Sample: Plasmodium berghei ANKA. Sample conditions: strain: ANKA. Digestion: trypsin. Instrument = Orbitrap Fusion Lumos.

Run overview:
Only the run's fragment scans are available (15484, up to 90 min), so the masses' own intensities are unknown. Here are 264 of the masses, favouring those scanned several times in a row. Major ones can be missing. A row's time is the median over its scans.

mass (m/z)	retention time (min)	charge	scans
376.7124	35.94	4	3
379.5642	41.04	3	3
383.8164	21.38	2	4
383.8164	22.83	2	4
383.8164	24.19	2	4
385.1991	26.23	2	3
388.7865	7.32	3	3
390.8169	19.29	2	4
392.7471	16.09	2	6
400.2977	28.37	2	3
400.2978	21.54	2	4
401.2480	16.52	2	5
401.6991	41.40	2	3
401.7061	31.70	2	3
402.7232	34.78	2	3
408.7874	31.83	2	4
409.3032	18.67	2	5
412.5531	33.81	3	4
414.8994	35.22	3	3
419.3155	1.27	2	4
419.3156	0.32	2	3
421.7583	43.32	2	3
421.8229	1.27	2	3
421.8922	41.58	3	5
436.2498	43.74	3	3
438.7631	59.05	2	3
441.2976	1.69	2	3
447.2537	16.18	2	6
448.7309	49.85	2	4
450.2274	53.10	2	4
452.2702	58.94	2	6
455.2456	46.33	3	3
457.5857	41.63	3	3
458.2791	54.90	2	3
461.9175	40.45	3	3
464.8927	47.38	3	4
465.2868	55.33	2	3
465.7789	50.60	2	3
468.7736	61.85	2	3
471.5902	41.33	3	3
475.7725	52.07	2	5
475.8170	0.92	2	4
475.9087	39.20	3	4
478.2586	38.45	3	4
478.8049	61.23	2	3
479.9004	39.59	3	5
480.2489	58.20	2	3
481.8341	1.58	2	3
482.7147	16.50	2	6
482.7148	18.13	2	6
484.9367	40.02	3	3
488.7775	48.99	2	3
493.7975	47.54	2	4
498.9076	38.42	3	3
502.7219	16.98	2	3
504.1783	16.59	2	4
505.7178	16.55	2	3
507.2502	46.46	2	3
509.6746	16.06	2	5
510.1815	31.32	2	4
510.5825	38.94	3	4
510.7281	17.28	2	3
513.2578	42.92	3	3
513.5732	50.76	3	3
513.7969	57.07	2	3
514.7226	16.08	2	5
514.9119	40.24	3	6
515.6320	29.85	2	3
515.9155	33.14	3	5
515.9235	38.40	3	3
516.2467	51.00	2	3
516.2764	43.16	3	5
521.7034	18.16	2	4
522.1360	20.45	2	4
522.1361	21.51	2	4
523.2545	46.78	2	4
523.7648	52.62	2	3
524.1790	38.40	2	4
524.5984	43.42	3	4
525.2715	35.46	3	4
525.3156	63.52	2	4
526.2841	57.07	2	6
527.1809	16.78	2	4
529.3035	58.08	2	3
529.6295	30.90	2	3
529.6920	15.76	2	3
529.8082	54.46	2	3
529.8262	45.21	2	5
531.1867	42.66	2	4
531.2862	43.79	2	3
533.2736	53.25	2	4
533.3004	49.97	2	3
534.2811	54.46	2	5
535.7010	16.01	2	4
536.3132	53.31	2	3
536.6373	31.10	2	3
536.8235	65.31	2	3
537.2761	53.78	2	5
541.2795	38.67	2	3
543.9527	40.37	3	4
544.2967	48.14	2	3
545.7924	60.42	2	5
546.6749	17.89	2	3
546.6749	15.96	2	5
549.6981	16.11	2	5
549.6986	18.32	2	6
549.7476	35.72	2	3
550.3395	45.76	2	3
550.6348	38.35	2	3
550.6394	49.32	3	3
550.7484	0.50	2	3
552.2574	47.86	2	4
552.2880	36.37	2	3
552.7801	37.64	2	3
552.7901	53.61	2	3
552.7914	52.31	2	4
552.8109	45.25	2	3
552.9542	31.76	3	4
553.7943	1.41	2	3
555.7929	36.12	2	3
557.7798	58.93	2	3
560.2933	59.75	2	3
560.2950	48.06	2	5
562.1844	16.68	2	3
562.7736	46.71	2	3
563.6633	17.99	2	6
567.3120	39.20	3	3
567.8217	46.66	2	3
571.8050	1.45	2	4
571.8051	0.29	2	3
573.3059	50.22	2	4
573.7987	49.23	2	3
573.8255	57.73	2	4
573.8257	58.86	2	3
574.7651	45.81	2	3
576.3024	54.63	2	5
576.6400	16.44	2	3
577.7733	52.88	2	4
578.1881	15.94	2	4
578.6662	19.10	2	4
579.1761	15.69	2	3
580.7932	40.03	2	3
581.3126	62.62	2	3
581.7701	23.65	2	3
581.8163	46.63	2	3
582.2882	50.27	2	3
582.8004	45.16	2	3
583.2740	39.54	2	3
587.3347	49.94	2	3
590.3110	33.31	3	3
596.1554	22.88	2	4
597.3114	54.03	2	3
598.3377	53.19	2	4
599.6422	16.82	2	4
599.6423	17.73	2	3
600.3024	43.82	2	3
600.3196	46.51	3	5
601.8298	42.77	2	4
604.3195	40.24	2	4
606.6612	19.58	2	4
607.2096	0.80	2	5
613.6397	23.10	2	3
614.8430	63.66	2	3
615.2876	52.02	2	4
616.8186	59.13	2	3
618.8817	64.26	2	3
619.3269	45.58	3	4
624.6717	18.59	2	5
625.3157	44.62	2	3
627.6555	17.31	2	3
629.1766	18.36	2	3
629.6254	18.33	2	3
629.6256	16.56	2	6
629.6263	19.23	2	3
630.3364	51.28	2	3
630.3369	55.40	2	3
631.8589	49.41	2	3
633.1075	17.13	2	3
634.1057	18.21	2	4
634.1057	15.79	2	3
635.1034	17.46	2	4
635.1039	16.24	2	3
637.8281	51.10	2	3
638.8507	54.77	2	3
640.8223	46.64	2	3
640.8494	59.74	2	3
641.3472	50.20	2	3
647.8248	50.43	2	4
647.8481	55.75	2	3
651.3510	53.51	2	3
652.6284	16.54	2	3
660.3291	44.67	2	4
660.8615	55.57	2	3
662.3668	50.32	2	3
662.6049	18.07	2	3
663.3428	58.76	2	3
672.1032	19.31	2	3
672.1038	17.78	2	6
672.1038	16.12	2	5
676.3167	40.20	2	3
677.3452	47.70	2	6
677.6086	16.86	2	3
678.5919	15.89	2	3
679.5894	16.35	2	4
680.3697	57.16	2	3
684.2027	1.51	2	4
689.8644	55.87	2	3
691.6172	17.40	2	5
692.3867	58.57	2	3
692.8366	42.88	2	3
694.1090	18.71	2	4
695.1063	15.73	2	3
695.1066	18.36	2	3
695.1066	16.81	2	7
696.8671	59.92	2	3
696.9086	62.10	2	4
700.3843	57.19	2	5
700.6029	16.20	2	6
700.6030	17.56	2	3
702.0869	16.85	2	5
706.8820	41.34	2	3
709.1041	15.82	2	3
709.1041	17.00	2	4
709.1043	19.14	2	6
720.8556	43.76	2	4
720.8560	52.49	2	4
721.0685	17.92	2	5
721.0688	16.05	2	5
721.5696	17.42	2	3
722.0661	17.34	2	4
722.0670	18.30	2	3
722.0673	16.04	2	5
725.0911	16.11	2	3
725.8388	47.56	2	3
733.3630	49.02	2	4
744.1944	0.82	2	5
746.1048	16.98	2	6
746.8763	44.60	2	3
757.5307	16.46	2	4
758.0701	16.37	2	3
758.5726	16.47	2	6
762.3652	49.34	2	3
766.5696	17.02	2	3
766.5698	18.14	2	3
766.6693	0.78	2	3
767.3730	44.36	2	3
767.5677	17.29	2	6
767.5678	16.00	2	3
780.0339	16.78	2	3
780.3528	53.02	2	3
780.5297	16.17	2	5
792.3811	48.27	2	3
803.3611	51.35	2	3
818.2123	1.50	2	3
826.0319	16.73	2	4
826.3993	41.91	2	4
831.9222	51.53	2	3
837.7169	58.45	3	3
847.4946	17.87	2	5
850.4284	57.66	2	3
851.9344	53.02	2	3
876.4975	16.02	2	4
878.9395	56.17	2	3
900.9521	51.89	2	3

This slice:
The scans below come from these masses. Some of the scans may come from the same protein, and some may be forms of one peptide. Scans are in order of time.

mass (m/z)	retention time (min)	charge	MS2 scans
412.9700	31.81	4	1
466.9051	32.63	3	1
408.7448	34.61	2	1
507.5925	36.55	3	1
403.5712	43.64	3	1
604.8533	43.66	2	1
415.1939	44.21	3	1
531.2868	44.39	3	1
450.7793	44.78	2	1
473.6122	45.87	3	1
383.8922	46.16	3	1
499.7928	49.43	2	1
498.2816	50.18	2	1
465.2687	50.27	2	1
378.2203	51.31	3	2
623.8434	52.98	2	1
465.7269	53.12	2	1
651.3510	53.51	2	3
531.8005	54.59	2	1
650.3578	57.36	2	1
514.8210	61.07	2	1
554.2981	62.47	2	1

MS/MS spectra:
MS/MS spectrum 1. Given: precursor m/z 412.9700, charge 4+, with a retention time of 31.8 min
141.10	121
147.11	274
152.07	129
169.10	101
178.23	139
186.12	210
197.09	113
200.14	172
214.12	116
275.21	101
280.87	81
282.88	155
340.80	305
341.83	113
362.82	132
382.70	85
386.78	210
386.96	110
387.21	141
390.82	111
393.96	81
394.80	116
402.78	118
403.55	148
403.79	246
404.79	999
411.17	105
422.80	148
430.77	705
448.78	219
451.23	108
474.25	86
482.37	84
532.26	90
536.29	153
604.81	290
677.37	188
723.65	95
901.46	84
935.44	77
Marked peaks: y(1) at 147.11, y(2) at 275.21, y(5) at 677.37, y(7) at 901.46, y(7)++ at 451.23, y(9)++ at 536.29, y(10)++ at 604.81, y(10)+++ at 403.55, b(2) at 214.12, b(2)-NH3 at 197.09, a(2) at 186.12
ID: NVNIHGLSHEC(+57.02)IKK (very strong, 99%)

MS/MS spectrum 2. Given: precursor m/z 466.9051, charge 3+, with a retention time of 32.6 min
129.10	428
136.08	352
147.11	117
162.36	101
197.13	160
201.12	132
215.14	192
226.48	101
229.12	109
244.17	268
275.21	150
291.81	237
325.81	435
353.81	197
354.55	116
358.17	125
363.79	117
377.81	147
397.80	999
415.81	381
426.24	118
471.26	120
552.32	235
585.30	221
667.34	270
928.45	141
Marked peaks: y(1) at 147.11, y(2) at 275.21, y(4) at 552.32, y(5) at 667.34, y(7) at 928.45, b(3) at 358.17, b(4) at 471.26, b(5) at 585.30, y(1)-H2O at 129.10, Y immonium at 136.08
ID: KNDINFDYNKK (very strong, 99%)

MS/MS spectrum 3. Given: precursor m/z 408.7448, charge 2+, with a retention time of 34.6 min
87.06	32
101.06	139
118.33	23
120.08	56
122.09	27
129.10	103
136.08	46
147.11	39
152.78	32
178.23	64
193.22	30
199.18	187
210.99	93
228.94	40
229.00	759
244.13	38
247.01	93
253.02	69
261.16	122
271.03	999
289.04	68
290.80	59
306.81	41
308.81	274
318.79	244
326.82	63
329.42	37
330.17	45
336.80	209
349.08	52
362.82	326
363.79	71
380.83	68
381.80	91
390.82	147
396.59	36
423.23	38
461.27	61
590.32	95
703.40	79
Marked peaks: y(1) at 147.11, y(2) at 261.16, y(4) at 461.27, y(5) at 590.32, y(6) at 703.40, y(1)-H2O at 129.10, y(2)-NH3 at 244.13, a(2) at 199.18, N immonium at 87.06
ID: LLESLNK (weak, 55%); or IIESLNK (very weak, 30%); or something unlisted (very weak, 15%)

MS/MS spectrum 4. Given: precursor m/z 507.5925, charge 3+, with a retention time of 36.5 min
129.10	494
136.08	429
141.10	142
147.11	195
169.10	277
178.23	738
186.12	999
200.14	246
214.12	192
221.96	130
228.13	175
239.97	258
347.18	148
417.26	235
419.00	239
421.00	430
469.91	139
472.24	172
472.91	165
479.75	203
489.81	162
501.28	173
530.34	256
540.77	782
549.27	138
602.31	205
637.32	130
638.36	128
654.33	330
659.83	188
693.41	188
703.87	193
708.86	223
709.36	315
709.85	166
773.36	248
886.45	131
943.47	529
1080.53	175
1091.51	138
Relative to scan 1, this peptide measures about 128.10 Da lighter. Shared peaks include that scan's b(2) and y(1). Shifted by that mass, divided by the ion's charge: scan 1's y(5) to 549.27 (y(4) here), y(7) to 773.36 (y(6) here), y(9)++ to 472.24 (y(8)++ here), y(10)++ to 540.77 (y(9)++ here).
Marked peaks: y(1) at 147.11, y(4) at 549.27, y(6) at 773.36, y(7) at 886.45, y(8) at 943.47, y(8)++ at 472.24, y(9) at 1080.53, y(9)++ at 540.77, y(11)++ at 654.33, y(12)++ at 703.87, b(2) at 214.12, y(1)-H2O at 129.10, a(2) at 186.12
ID: NVNIHGLSHEC(+57.02)IK (very strong, 99%)

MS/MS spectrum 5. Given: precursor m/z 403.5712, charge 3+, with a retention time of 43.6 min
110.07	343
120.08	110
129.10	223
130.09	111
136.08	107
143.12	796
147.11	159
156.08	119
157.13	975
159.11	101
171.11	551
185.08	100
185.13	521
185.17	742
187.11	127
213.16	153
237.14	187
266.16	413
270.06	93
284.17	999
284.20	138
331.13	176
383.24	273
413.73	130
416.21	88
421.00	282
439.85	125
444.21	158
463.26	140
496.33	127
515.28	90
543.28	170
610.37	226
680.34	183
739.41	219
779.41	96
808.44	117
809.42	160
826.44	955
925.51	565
Marked peaks: y(1) at 147.11, y(2) at 284.17, y(3) at 383.24, y(4) at 496.33, y(5) at 610.37, y(6) at 739.41, y(7) at 826.44, y(7)++ at 413.73, y(8) at 925.51, y(8)++ at 463.26, b(2) at 171.11, b(3) at 284.20, y(1)-H2O at 129.10, y(1)-NH3 at 130.09, y(2)-H2O at 266.16, y(7)-H2O at 808.44, y(7)-NH3 at 809.42, a(2) at 143.12, AI-CO internal at 157.13, VS-CO internal at 159.11, AI internal at 185.13, IV-CO internal at 185.17, VS internal at 187.11, IV internal at 213.16, VH internal at 237.14, SEN internal at 331.13, SENL internal at 444.21, H immonium at 110.07
ID: VAIVSENLVHK (very strong, 99%)

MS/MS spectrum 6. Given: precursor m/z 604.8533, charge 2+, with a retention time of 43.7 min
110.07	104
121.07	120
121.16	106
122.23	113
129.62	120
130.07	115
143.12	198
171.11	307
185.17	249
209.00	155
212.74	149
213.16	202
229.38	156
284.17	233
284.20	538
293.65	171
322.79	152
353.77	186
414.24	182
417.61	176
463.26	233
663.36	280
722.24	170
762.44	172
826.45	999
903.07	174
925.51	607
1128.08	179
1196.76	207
The same neutral mass as scan 5, at another charge and at about the same time. The peaks in common include scan 5's b(2), b(3), y(2), y(7), y(8) and y(8)++.
Marked peaks: y(2) at 284.17, y(7) at 826.45, y(8) at 925.51, y(8)++ at 463.26, b(2) at 171.11, b(3) at 284.20, a(2) at 143.12, IV-CO internal at 185.17, IV internal at 213.16, H immonium at 110.07
ID: VAIVSENLVHK (strong, 90%)

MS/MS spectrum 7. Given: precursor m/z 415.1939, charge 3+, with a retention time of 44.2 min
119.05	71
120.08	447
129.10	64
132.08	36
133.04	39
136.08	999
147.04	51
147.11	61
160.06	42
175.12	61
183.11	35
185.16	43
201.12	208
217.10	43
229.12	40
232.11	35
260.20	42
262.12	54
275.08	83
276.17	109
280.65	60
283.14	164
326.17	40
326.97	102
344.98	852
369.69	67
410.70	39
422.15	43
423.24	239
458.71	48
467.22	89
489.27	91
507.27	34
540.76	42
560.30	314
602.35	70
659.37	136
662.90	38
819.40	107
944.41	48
Marked peaks: y(1) at 175.12, y(2) at 276.17, y(3) at 423.24, y(4) at 560.30, y(4)++ at 280.65, y(5) at 659.37, y(6) at 819.40, y(7)++ at 467.22, y(8)++ at 540.76, y(7)-NH3++ at 458.71, a(2) at 283.14, FN internal at 262.12, NC(+57.02) internal at 275.08, FNC(+57.02) internal at 422.15, F immonium at 120.08, C(cam) immonium at 133.04, Y immonium at 136.08
ID: YFNC(+57.02)VHFTR (very strong, 99%)

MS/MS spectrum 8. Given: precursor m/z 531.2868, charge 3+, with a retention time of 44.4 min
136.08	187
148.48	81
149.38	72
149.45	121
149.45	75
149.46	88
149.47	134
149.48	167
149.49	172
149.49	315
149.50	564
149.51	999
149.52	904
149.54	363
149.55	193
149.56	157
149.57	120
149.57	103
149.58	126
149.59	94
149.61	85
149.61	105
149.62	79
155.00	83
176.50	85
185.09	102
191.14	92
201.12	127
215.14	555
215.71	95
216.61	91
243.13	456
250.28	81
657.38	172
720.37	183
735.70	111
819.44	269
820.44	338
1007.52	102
Marked peaks: nothing assigned
ID: unassigned

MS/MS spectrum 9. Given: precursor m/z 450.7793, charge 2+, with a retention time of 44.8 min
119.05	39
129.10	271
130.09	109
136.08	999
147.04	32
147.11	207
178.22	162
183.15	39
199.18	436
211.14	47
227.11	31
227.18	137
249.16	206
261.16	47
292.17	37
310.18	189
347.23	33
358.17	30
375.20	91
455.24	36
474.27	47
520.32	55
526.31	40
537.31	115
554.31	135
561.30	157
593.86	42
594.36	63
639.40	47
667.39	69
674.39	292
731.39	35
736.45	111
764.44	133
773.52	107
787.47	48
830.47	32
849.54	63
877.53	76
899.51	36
Marked peaks: y(1) at 147.11, y(2) at 261.16, y(3) at 375.20, y(4) at 474.27, y(5) at 561.30, y(6) at 674.39, y(7) at 787.47, b(2) at 227.18, y(1)-H2O at 129.10, y(1)-NH3 at 130.09, y(3)-NH3 at 358.17, a(2) at 199.18
ID: LIISVNNK (very strong, 99%)

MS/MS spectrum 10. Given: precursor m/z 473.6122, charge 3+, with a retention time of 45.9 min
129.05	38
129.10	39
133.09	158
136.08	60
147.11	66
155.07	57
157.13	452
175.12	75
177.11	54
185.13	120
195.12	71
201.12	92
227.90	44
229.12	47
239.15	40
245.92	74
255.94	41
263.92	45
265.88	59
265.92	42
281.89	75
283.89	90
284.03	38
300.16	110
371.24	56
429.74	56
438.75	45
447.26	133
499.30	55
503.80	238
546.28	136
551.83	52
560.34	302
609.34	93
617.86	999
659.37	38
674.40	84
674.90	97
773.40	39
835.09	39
Marked peaks: y(1) at 175.12, y(4) at 499.30, y(7)++ at 447.26, y(8)++ at 503.80, y(9)++ at 560.34, y(10)++ at 617.86, y(11)++ at 674.40, b(2) at 185.13, b(3) at 300.16, y(7)-NH3++ at 438.75, y(9)-NH3++ at 551.83, y(10)-NH3++ at 609.34, a(2) at 157.13, LD-CO internal at 201.12, LD internal at 229.12, y(11)++ 13C at 674.90
ID: ALDILHTRPINR (very strong, 99%)

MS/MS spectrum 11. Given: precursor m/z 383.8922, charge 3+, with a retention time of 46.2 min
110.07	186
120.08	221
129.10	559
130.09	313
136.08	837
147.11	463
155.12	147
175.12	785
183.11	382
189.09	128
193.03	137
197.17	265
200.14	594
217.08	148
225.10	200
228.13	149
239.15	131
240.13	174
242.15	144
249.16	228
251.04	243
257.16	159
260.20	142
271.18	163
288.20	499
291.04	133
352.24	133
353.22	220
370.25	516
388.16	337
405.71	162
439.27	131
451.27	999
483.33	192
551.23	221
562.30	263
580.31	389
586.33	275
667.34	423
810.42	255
Marked peaks: y(1) at 175.12, y(2) at 288.20, y(3) at 451.27, y(4) at 580.31, y(5) at 667.34, b(2) at 257.16, b(3) at 370.25, b(4) at 483.33, y(2)-NH3 at 271.18, y(4)-H2O at 562.30, b(2)-H2O at 239.15, b(2)-NH3 at 240.13, b(2)-H2O++ at 120.08, b(3)-H2O at 352.24, b(3)-NH3 at 353.22, SE-CO internal at 189.09, SE internal at 217.08, QL internal at 242.15, Y immonium at 136.08
ID: KQLLSEYIR (very strong, 99%)

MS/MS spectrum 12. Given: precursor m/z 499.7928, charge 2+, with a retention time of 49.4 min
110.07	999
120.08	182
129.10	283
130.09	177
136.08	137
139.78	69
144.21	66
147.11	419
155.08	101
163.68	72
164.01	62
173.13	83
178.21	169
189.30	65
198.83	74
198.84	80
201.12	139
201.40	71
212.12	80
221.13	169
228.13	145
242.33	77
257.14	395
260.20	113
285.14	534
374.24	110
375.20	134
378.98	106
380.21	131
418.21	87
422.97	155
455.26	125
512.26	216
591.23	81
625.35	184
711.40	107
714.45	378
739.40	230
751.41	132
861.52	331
Marked peaks: y(1) at 147.11, y(2) at 260.20, y(3) at 374.24, y(6) at 714.45, y(7) at 861.52, b(2) at 285.14, b(4) at 512.26, b(5) at 625.35, b(6) at 739.40, y(1)-H2O at 129.10, y(1)-NH3 at 130.09, b(3)-H2O at 380.21, a(2) at 257.14, a(6) at 711.40, IN internal at 228.13, FIN internal at 375.20, ININ internal at 455.26, H immonium at 110.07, F immonium at 120.08
ID: HFININLK (very strong, 99%)

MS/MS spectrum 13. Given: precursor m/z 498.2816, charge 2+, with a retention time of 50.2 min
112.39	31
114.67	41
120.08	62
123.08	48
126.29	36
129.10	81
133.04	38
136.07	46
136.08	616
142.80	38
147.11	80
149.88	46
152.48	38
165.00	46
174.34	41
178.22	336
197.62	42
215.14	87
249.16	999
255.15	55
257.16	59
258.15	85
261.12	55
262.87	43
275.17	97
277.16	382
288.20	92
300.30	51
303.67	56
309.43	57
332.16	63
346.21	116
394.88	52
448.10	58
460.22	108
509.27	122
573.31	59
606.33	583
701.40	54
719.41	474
Marked peaks: y(1) at 147.11, y(2) at 275.17, y(3) at 346.21, y(4) at 509.27, y(5) at 606.33, y(5)++ at 303.67, y(6) at 719.41, b(2) at 277.16, y(1)-H2O at 129.10, y(2)-H2O at 257.16, y(2)-NH3 at 258.15, a(2) at 249.16, PY internal at 261.12, PYA internal at 332.16, PYAQ internal at 460.22, Y immonium at 136.08
ID: YILPYAQK (very strong, 99%)

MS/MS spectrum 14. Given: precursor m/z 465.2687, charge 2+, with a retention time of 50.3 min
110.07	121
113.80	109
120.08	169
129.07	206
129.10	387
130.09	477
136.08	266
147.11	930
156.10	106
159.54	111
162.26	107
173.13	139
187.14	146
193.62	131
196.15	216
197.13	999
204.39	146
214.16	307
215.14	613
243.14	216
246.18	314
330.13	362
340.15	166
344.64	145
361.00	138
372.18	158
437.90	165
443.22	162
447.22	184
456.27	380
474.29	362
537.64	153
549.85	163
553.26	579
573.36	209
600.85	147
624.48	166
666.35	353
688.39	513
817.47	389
Marked peaks: y(1) at 147.11, y(2) at 246.18, y(4) at 474.29, y(5) at 573.36, y(6) at 688.39, y(1)-H2O at 129.10, y(1)-NH3 at 130.09, b(3)-NH3 at 340.15, b(5)-H2O at 553.26, b(6)-H2O at 666.35, a(2) at 214.16, p-H2O++ at 456.27, DVD internal at 330.13, IDVD internal at 443.22
ID: QIDVDLVK (very strong, 99%)

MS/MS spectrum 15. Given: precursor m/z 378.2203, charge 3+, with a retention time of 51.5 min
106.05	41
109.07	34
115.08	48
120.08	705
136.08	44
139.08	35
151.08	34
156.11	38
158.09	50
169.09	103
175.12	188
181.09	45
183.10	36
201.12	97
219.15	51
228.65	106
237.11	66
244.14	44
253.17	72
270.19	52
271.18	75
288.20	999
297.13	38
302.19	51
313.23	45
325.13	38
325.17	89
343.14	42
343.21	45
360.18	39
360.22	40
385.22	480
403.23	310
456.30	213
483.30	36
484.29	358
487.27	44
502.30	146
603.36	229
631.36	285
Marked peaks: y(1) at 175.12, y(2) at 288.20, y(3) at 403.23, y(4) at 502.30, b(2) at 270.19, b(3) at 385.22, b(4) at 484.29, b(5) at 631.36, y(1)-NH3 at 158.09, y(2)-NH3 at 271.18, b(2)-NH3 at 253.17, a(4) at 456.30, a(5) at 603.36, F immonium at 120.08
ID: IRDVFVDIR (very strong, 99%)

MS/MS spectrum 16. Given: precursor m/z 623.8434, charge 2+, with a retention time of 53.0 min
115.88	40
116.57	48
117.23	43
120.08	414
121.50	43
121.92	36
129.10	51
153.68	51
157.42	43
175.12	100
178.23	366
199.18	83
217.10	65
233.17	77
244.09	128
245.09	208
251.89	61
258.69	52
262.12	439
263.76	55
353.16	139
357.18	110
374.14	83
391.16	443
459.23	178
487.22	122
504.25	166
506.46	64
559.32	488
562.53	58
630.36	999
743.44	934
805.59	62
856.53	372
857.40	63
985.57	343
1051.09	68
Marked peaks: y(1) at 175.12, y(5) at 559.32, y(6) at 630.36, y(7) at 743.44, y(8) at 856.53, y(9) at 985.57, b(2) at 262.12, b(3) at 391.16, b(4) at 504.25, b(2)-NH3 at 245.09, b(3)-NH3 at 374.14, b(4)-NH3 at 487.22, NE internal at 244.09, NEL internal at 357.18, F immonium at 120.08
ID: FNELIAPSTVR (very strong, 99%)

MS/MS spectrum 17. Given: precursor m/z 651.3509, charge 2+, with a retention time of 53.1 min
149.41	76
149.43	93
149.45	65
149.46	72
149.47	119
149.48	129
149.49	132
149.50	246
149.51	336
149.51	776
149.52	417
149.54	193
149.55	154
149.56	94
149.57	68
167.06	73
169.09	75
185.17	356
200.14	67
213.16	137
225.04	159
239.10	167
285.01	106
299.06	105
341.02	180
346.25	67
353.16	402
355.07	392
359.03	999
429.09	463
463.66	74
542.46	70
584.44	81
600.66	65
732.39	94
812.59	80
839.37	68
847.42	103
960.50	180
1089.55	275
Marked peaks: y(6) at 732.39, y(7) at 847.42, y(8) at 960.50, y(9) at 1089.55, b(2) at 213.16, a(2) at 185.17
ID: VIELDLNTQEK (strong, 90%)

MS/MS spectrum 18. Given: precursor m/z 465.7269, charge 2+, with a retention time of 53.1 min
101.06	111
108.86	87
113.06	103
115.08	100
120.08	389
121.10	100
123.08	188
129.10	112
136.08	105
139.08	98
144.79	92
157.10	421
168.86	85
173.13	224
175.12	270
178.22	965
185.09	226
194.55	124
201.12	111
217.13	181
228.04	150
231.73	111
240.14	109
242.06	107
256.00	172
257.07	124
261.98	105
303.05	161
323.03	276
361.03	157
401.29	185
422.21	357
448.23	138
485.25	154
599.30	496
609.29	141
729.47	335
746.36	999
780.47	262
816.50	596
Marked peaks: y(1) at 175.12, y(3) at 485.25, y(4) at 599.30, y(5) at 746.36, y(6)++ at 422.21, b(2) at 185.09, a(2) at 157.10, F immonium at 120.08, Y immonium at 136.08
ID: SPFNFYR (strong, 90%)

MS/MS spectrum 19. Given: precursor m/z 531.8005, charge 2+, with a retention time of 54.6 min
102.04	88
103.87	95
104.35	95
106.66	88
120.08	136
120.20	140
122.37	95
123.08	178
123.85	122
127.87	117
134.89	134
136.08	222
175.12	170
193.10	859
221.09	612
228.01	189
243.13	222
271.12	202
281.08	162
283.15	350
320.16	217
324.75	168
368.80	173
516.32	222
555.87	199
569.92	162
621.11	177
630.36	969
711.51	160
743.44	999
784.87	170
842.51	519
Marked peaks: y(1) at 175.12, y(4) at 516.32, y(5) at 630.36, y(6) at 743.44, y(7) at 842.51, b(2) at 221.09, b(3) at 320.16, a(2) at 193.10, IE internal at 243.13, Y immonium at 136.08
ID: GYVINVIER (very strong, 99%)

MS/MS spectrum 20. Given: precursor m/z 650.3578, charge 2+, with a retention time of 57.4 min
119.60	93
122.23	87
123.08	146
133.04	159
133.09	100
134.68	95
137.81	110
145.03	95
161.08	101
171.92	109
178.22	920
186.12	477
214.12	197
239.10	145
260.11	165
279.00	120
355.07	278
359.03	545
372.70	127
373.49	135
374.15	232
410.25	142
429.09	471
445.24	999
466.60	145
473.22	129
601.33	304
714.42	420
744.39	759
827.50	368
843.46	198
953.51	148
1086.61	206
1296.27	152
Marked peaks: y(5) at 445.24, y(7) at 601.33, y(8) at 714.42, y(9) at 827.50, b(2) at 214.12, b(3) at 374.15, b(4) at 473.22, a(2) at 186.12, C(cam) immonium at 133.04
ID: NVC(+57.02)VILGVPGSGK (very strong, 99%)

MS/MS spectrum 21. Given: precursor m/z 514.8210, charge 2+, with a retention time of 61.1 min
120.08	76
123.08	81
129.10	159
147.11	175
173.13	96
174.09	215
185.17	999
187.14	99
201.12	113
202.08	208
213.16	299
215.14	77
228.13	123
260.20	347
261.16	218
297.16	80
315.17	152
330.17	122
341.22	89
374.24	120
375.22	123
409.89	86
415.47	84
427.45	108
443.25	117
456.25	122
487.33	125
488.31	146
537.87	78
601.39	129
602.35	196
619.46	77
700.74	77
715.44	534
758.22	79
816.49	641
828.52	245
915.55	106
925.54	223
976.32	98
Marked peaks: y(1) at 147.11, y(2) at 261.16, y(3) at 374.24, y(4) at 487.33, y(5) at 602.35, y(6) at 715.44, y(7) at 816.49, y(8) at 915.55, b(2) at 213.16, y(1)-H2O at 129.10, a(2) at 185.17, VT-CO internal at 173.13, TI-CO internal at 187.14, VT internal at 201.12, TI internal at 215.14, LN internal at 228.13, TID internal at 330.17, ILN internal at 341.22, TIDI internal at 443.25, DILN internal at 456.25
ID: IVTIDILNK (very strong, 99%)
Looks chimeric with: NSLNILDIK [z=2] - b(2) at 202.08, y(2) at 260.20, b(3) at 315.17, y(3) at 375.22, y(4) at 488.31, y(5) at 601.39, y(7) at 828.52

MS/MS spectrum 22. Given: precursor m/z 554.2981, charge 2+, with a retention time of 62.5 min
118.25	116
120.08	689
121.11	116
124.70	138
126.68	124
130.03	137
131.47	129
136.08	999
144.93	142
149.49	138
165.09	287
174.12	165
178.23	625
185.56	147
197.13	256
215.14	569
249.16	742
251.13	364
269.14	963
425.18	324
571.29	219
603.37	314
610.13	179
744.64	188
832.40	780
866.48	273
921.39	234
Marked peaks: nothing assigned
ID: unidentified

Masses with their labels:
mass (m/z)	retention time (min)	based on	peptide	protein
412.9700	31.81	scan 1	NVNIHGLSHEC(+57.02)IKK	Inorganic anion antiporter, putative (A0A509AQV9)
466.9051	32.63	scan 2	KNDINFDYNKK	SCD domain-containing protein (A0A509ASA5)
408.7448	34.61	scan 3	LLESLNK (I or L uncertain)	-
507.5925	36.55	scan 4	NVNIHGLSHEC(+57.02)IK	Inorganic anion antiporter, putative (A0A509AQV9)
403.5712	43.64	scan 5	VAIVSENLVHK	SCD domain-containing protein (A0A509ASA5)
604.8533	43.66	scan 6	VAIVSENLVHK	SCD domain-containing protein (A0A509ASA5)
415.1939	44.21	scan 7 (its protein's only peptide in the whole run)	YFNC(+57.02)VHFTR	Nucleoporin NUP205 (A0A509AT56) (rests on one peptide)
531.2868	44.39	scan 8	not assigned	-
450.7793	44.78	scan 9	LIISVNNK	SCD domain-containing protein (A0A509ASA5)
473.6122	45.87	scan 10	ALDILHTRPINR	L-lactate dehydrogenase (A0A509AR16)
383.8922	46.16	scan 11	KQLLSEYIR	SCD domain-containing protein (A0A509ASA5)
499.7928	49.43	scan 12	HFININLK	Uncharacterized protein (A0A509AHP4)
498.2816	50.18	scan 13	YILPYAQK	SCD domain-containing protein (A0A509ASA5)
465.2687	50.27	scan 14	QIDVDLVK	Inorganic anion antiporter, putative (A0A509AQV9)
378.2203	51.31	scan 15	IRDVFVDIR	SCD domain-containing protein (A0A509ASA5)
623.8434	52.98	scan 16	FNELIAPSTVR	SCD domain-containing protein (A0A509ASA5)
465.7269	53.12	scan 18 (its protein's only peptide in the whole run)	SPFNFYR	Zinc finger protein, putative (A0A509AIY4) (rests on one peptide)
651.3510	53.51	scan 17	VIELDLNTQEK	L-lactate dehydrogenase (A0A509AR16)
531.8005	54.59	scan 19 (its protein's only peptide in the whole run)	GYVINVIER	Tubby domain-containing protein, putative (A0A509ALP2) (rests on one peptide)
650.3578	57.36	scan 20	NVC(+57.02)VILGVPGSGK	Uncharacterized protein (A0A509AHP4)
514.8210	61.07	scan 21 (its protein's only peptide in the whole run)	IVTIDILNK	Multidrug resistance-associated protein 2 (A0A509AS08) (rests on one peptide)
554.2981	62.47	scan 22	not assigned	-

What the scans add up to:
- Scans 1, 4 and 14: 3 peptides of Inorganic anion antiporter, putative (PBANKA_1334400, A0A509AQV9). These scans cover residues 589-602 and 612-619 of its 669 residues.
- Scans 2, 5, 6, 9, 11, 13, 15 and 16: 7 peptides of SCD domain-containing protein (PBANKA_1320200, A0A509ASA5). These scans cover residues 281-288, 401-411, 535-543, 633-641, 1219-1229, 1414-1424 and 1947-1954 of its 2275 residues.
- Scans 10 and 17: 2 peptides of L-lactate dehydrogenase (PBANKA_1340400, A0A509AR16). These scans cover residues 47-58 and 294-304 of its 334 residues.
- Scans 12 and 20: 2 peptides of Uncharacterized protein (PBANKA_0607000, A0A509AHP4). These scans cover residues 59-71 and 811-818 of its 1460 residues.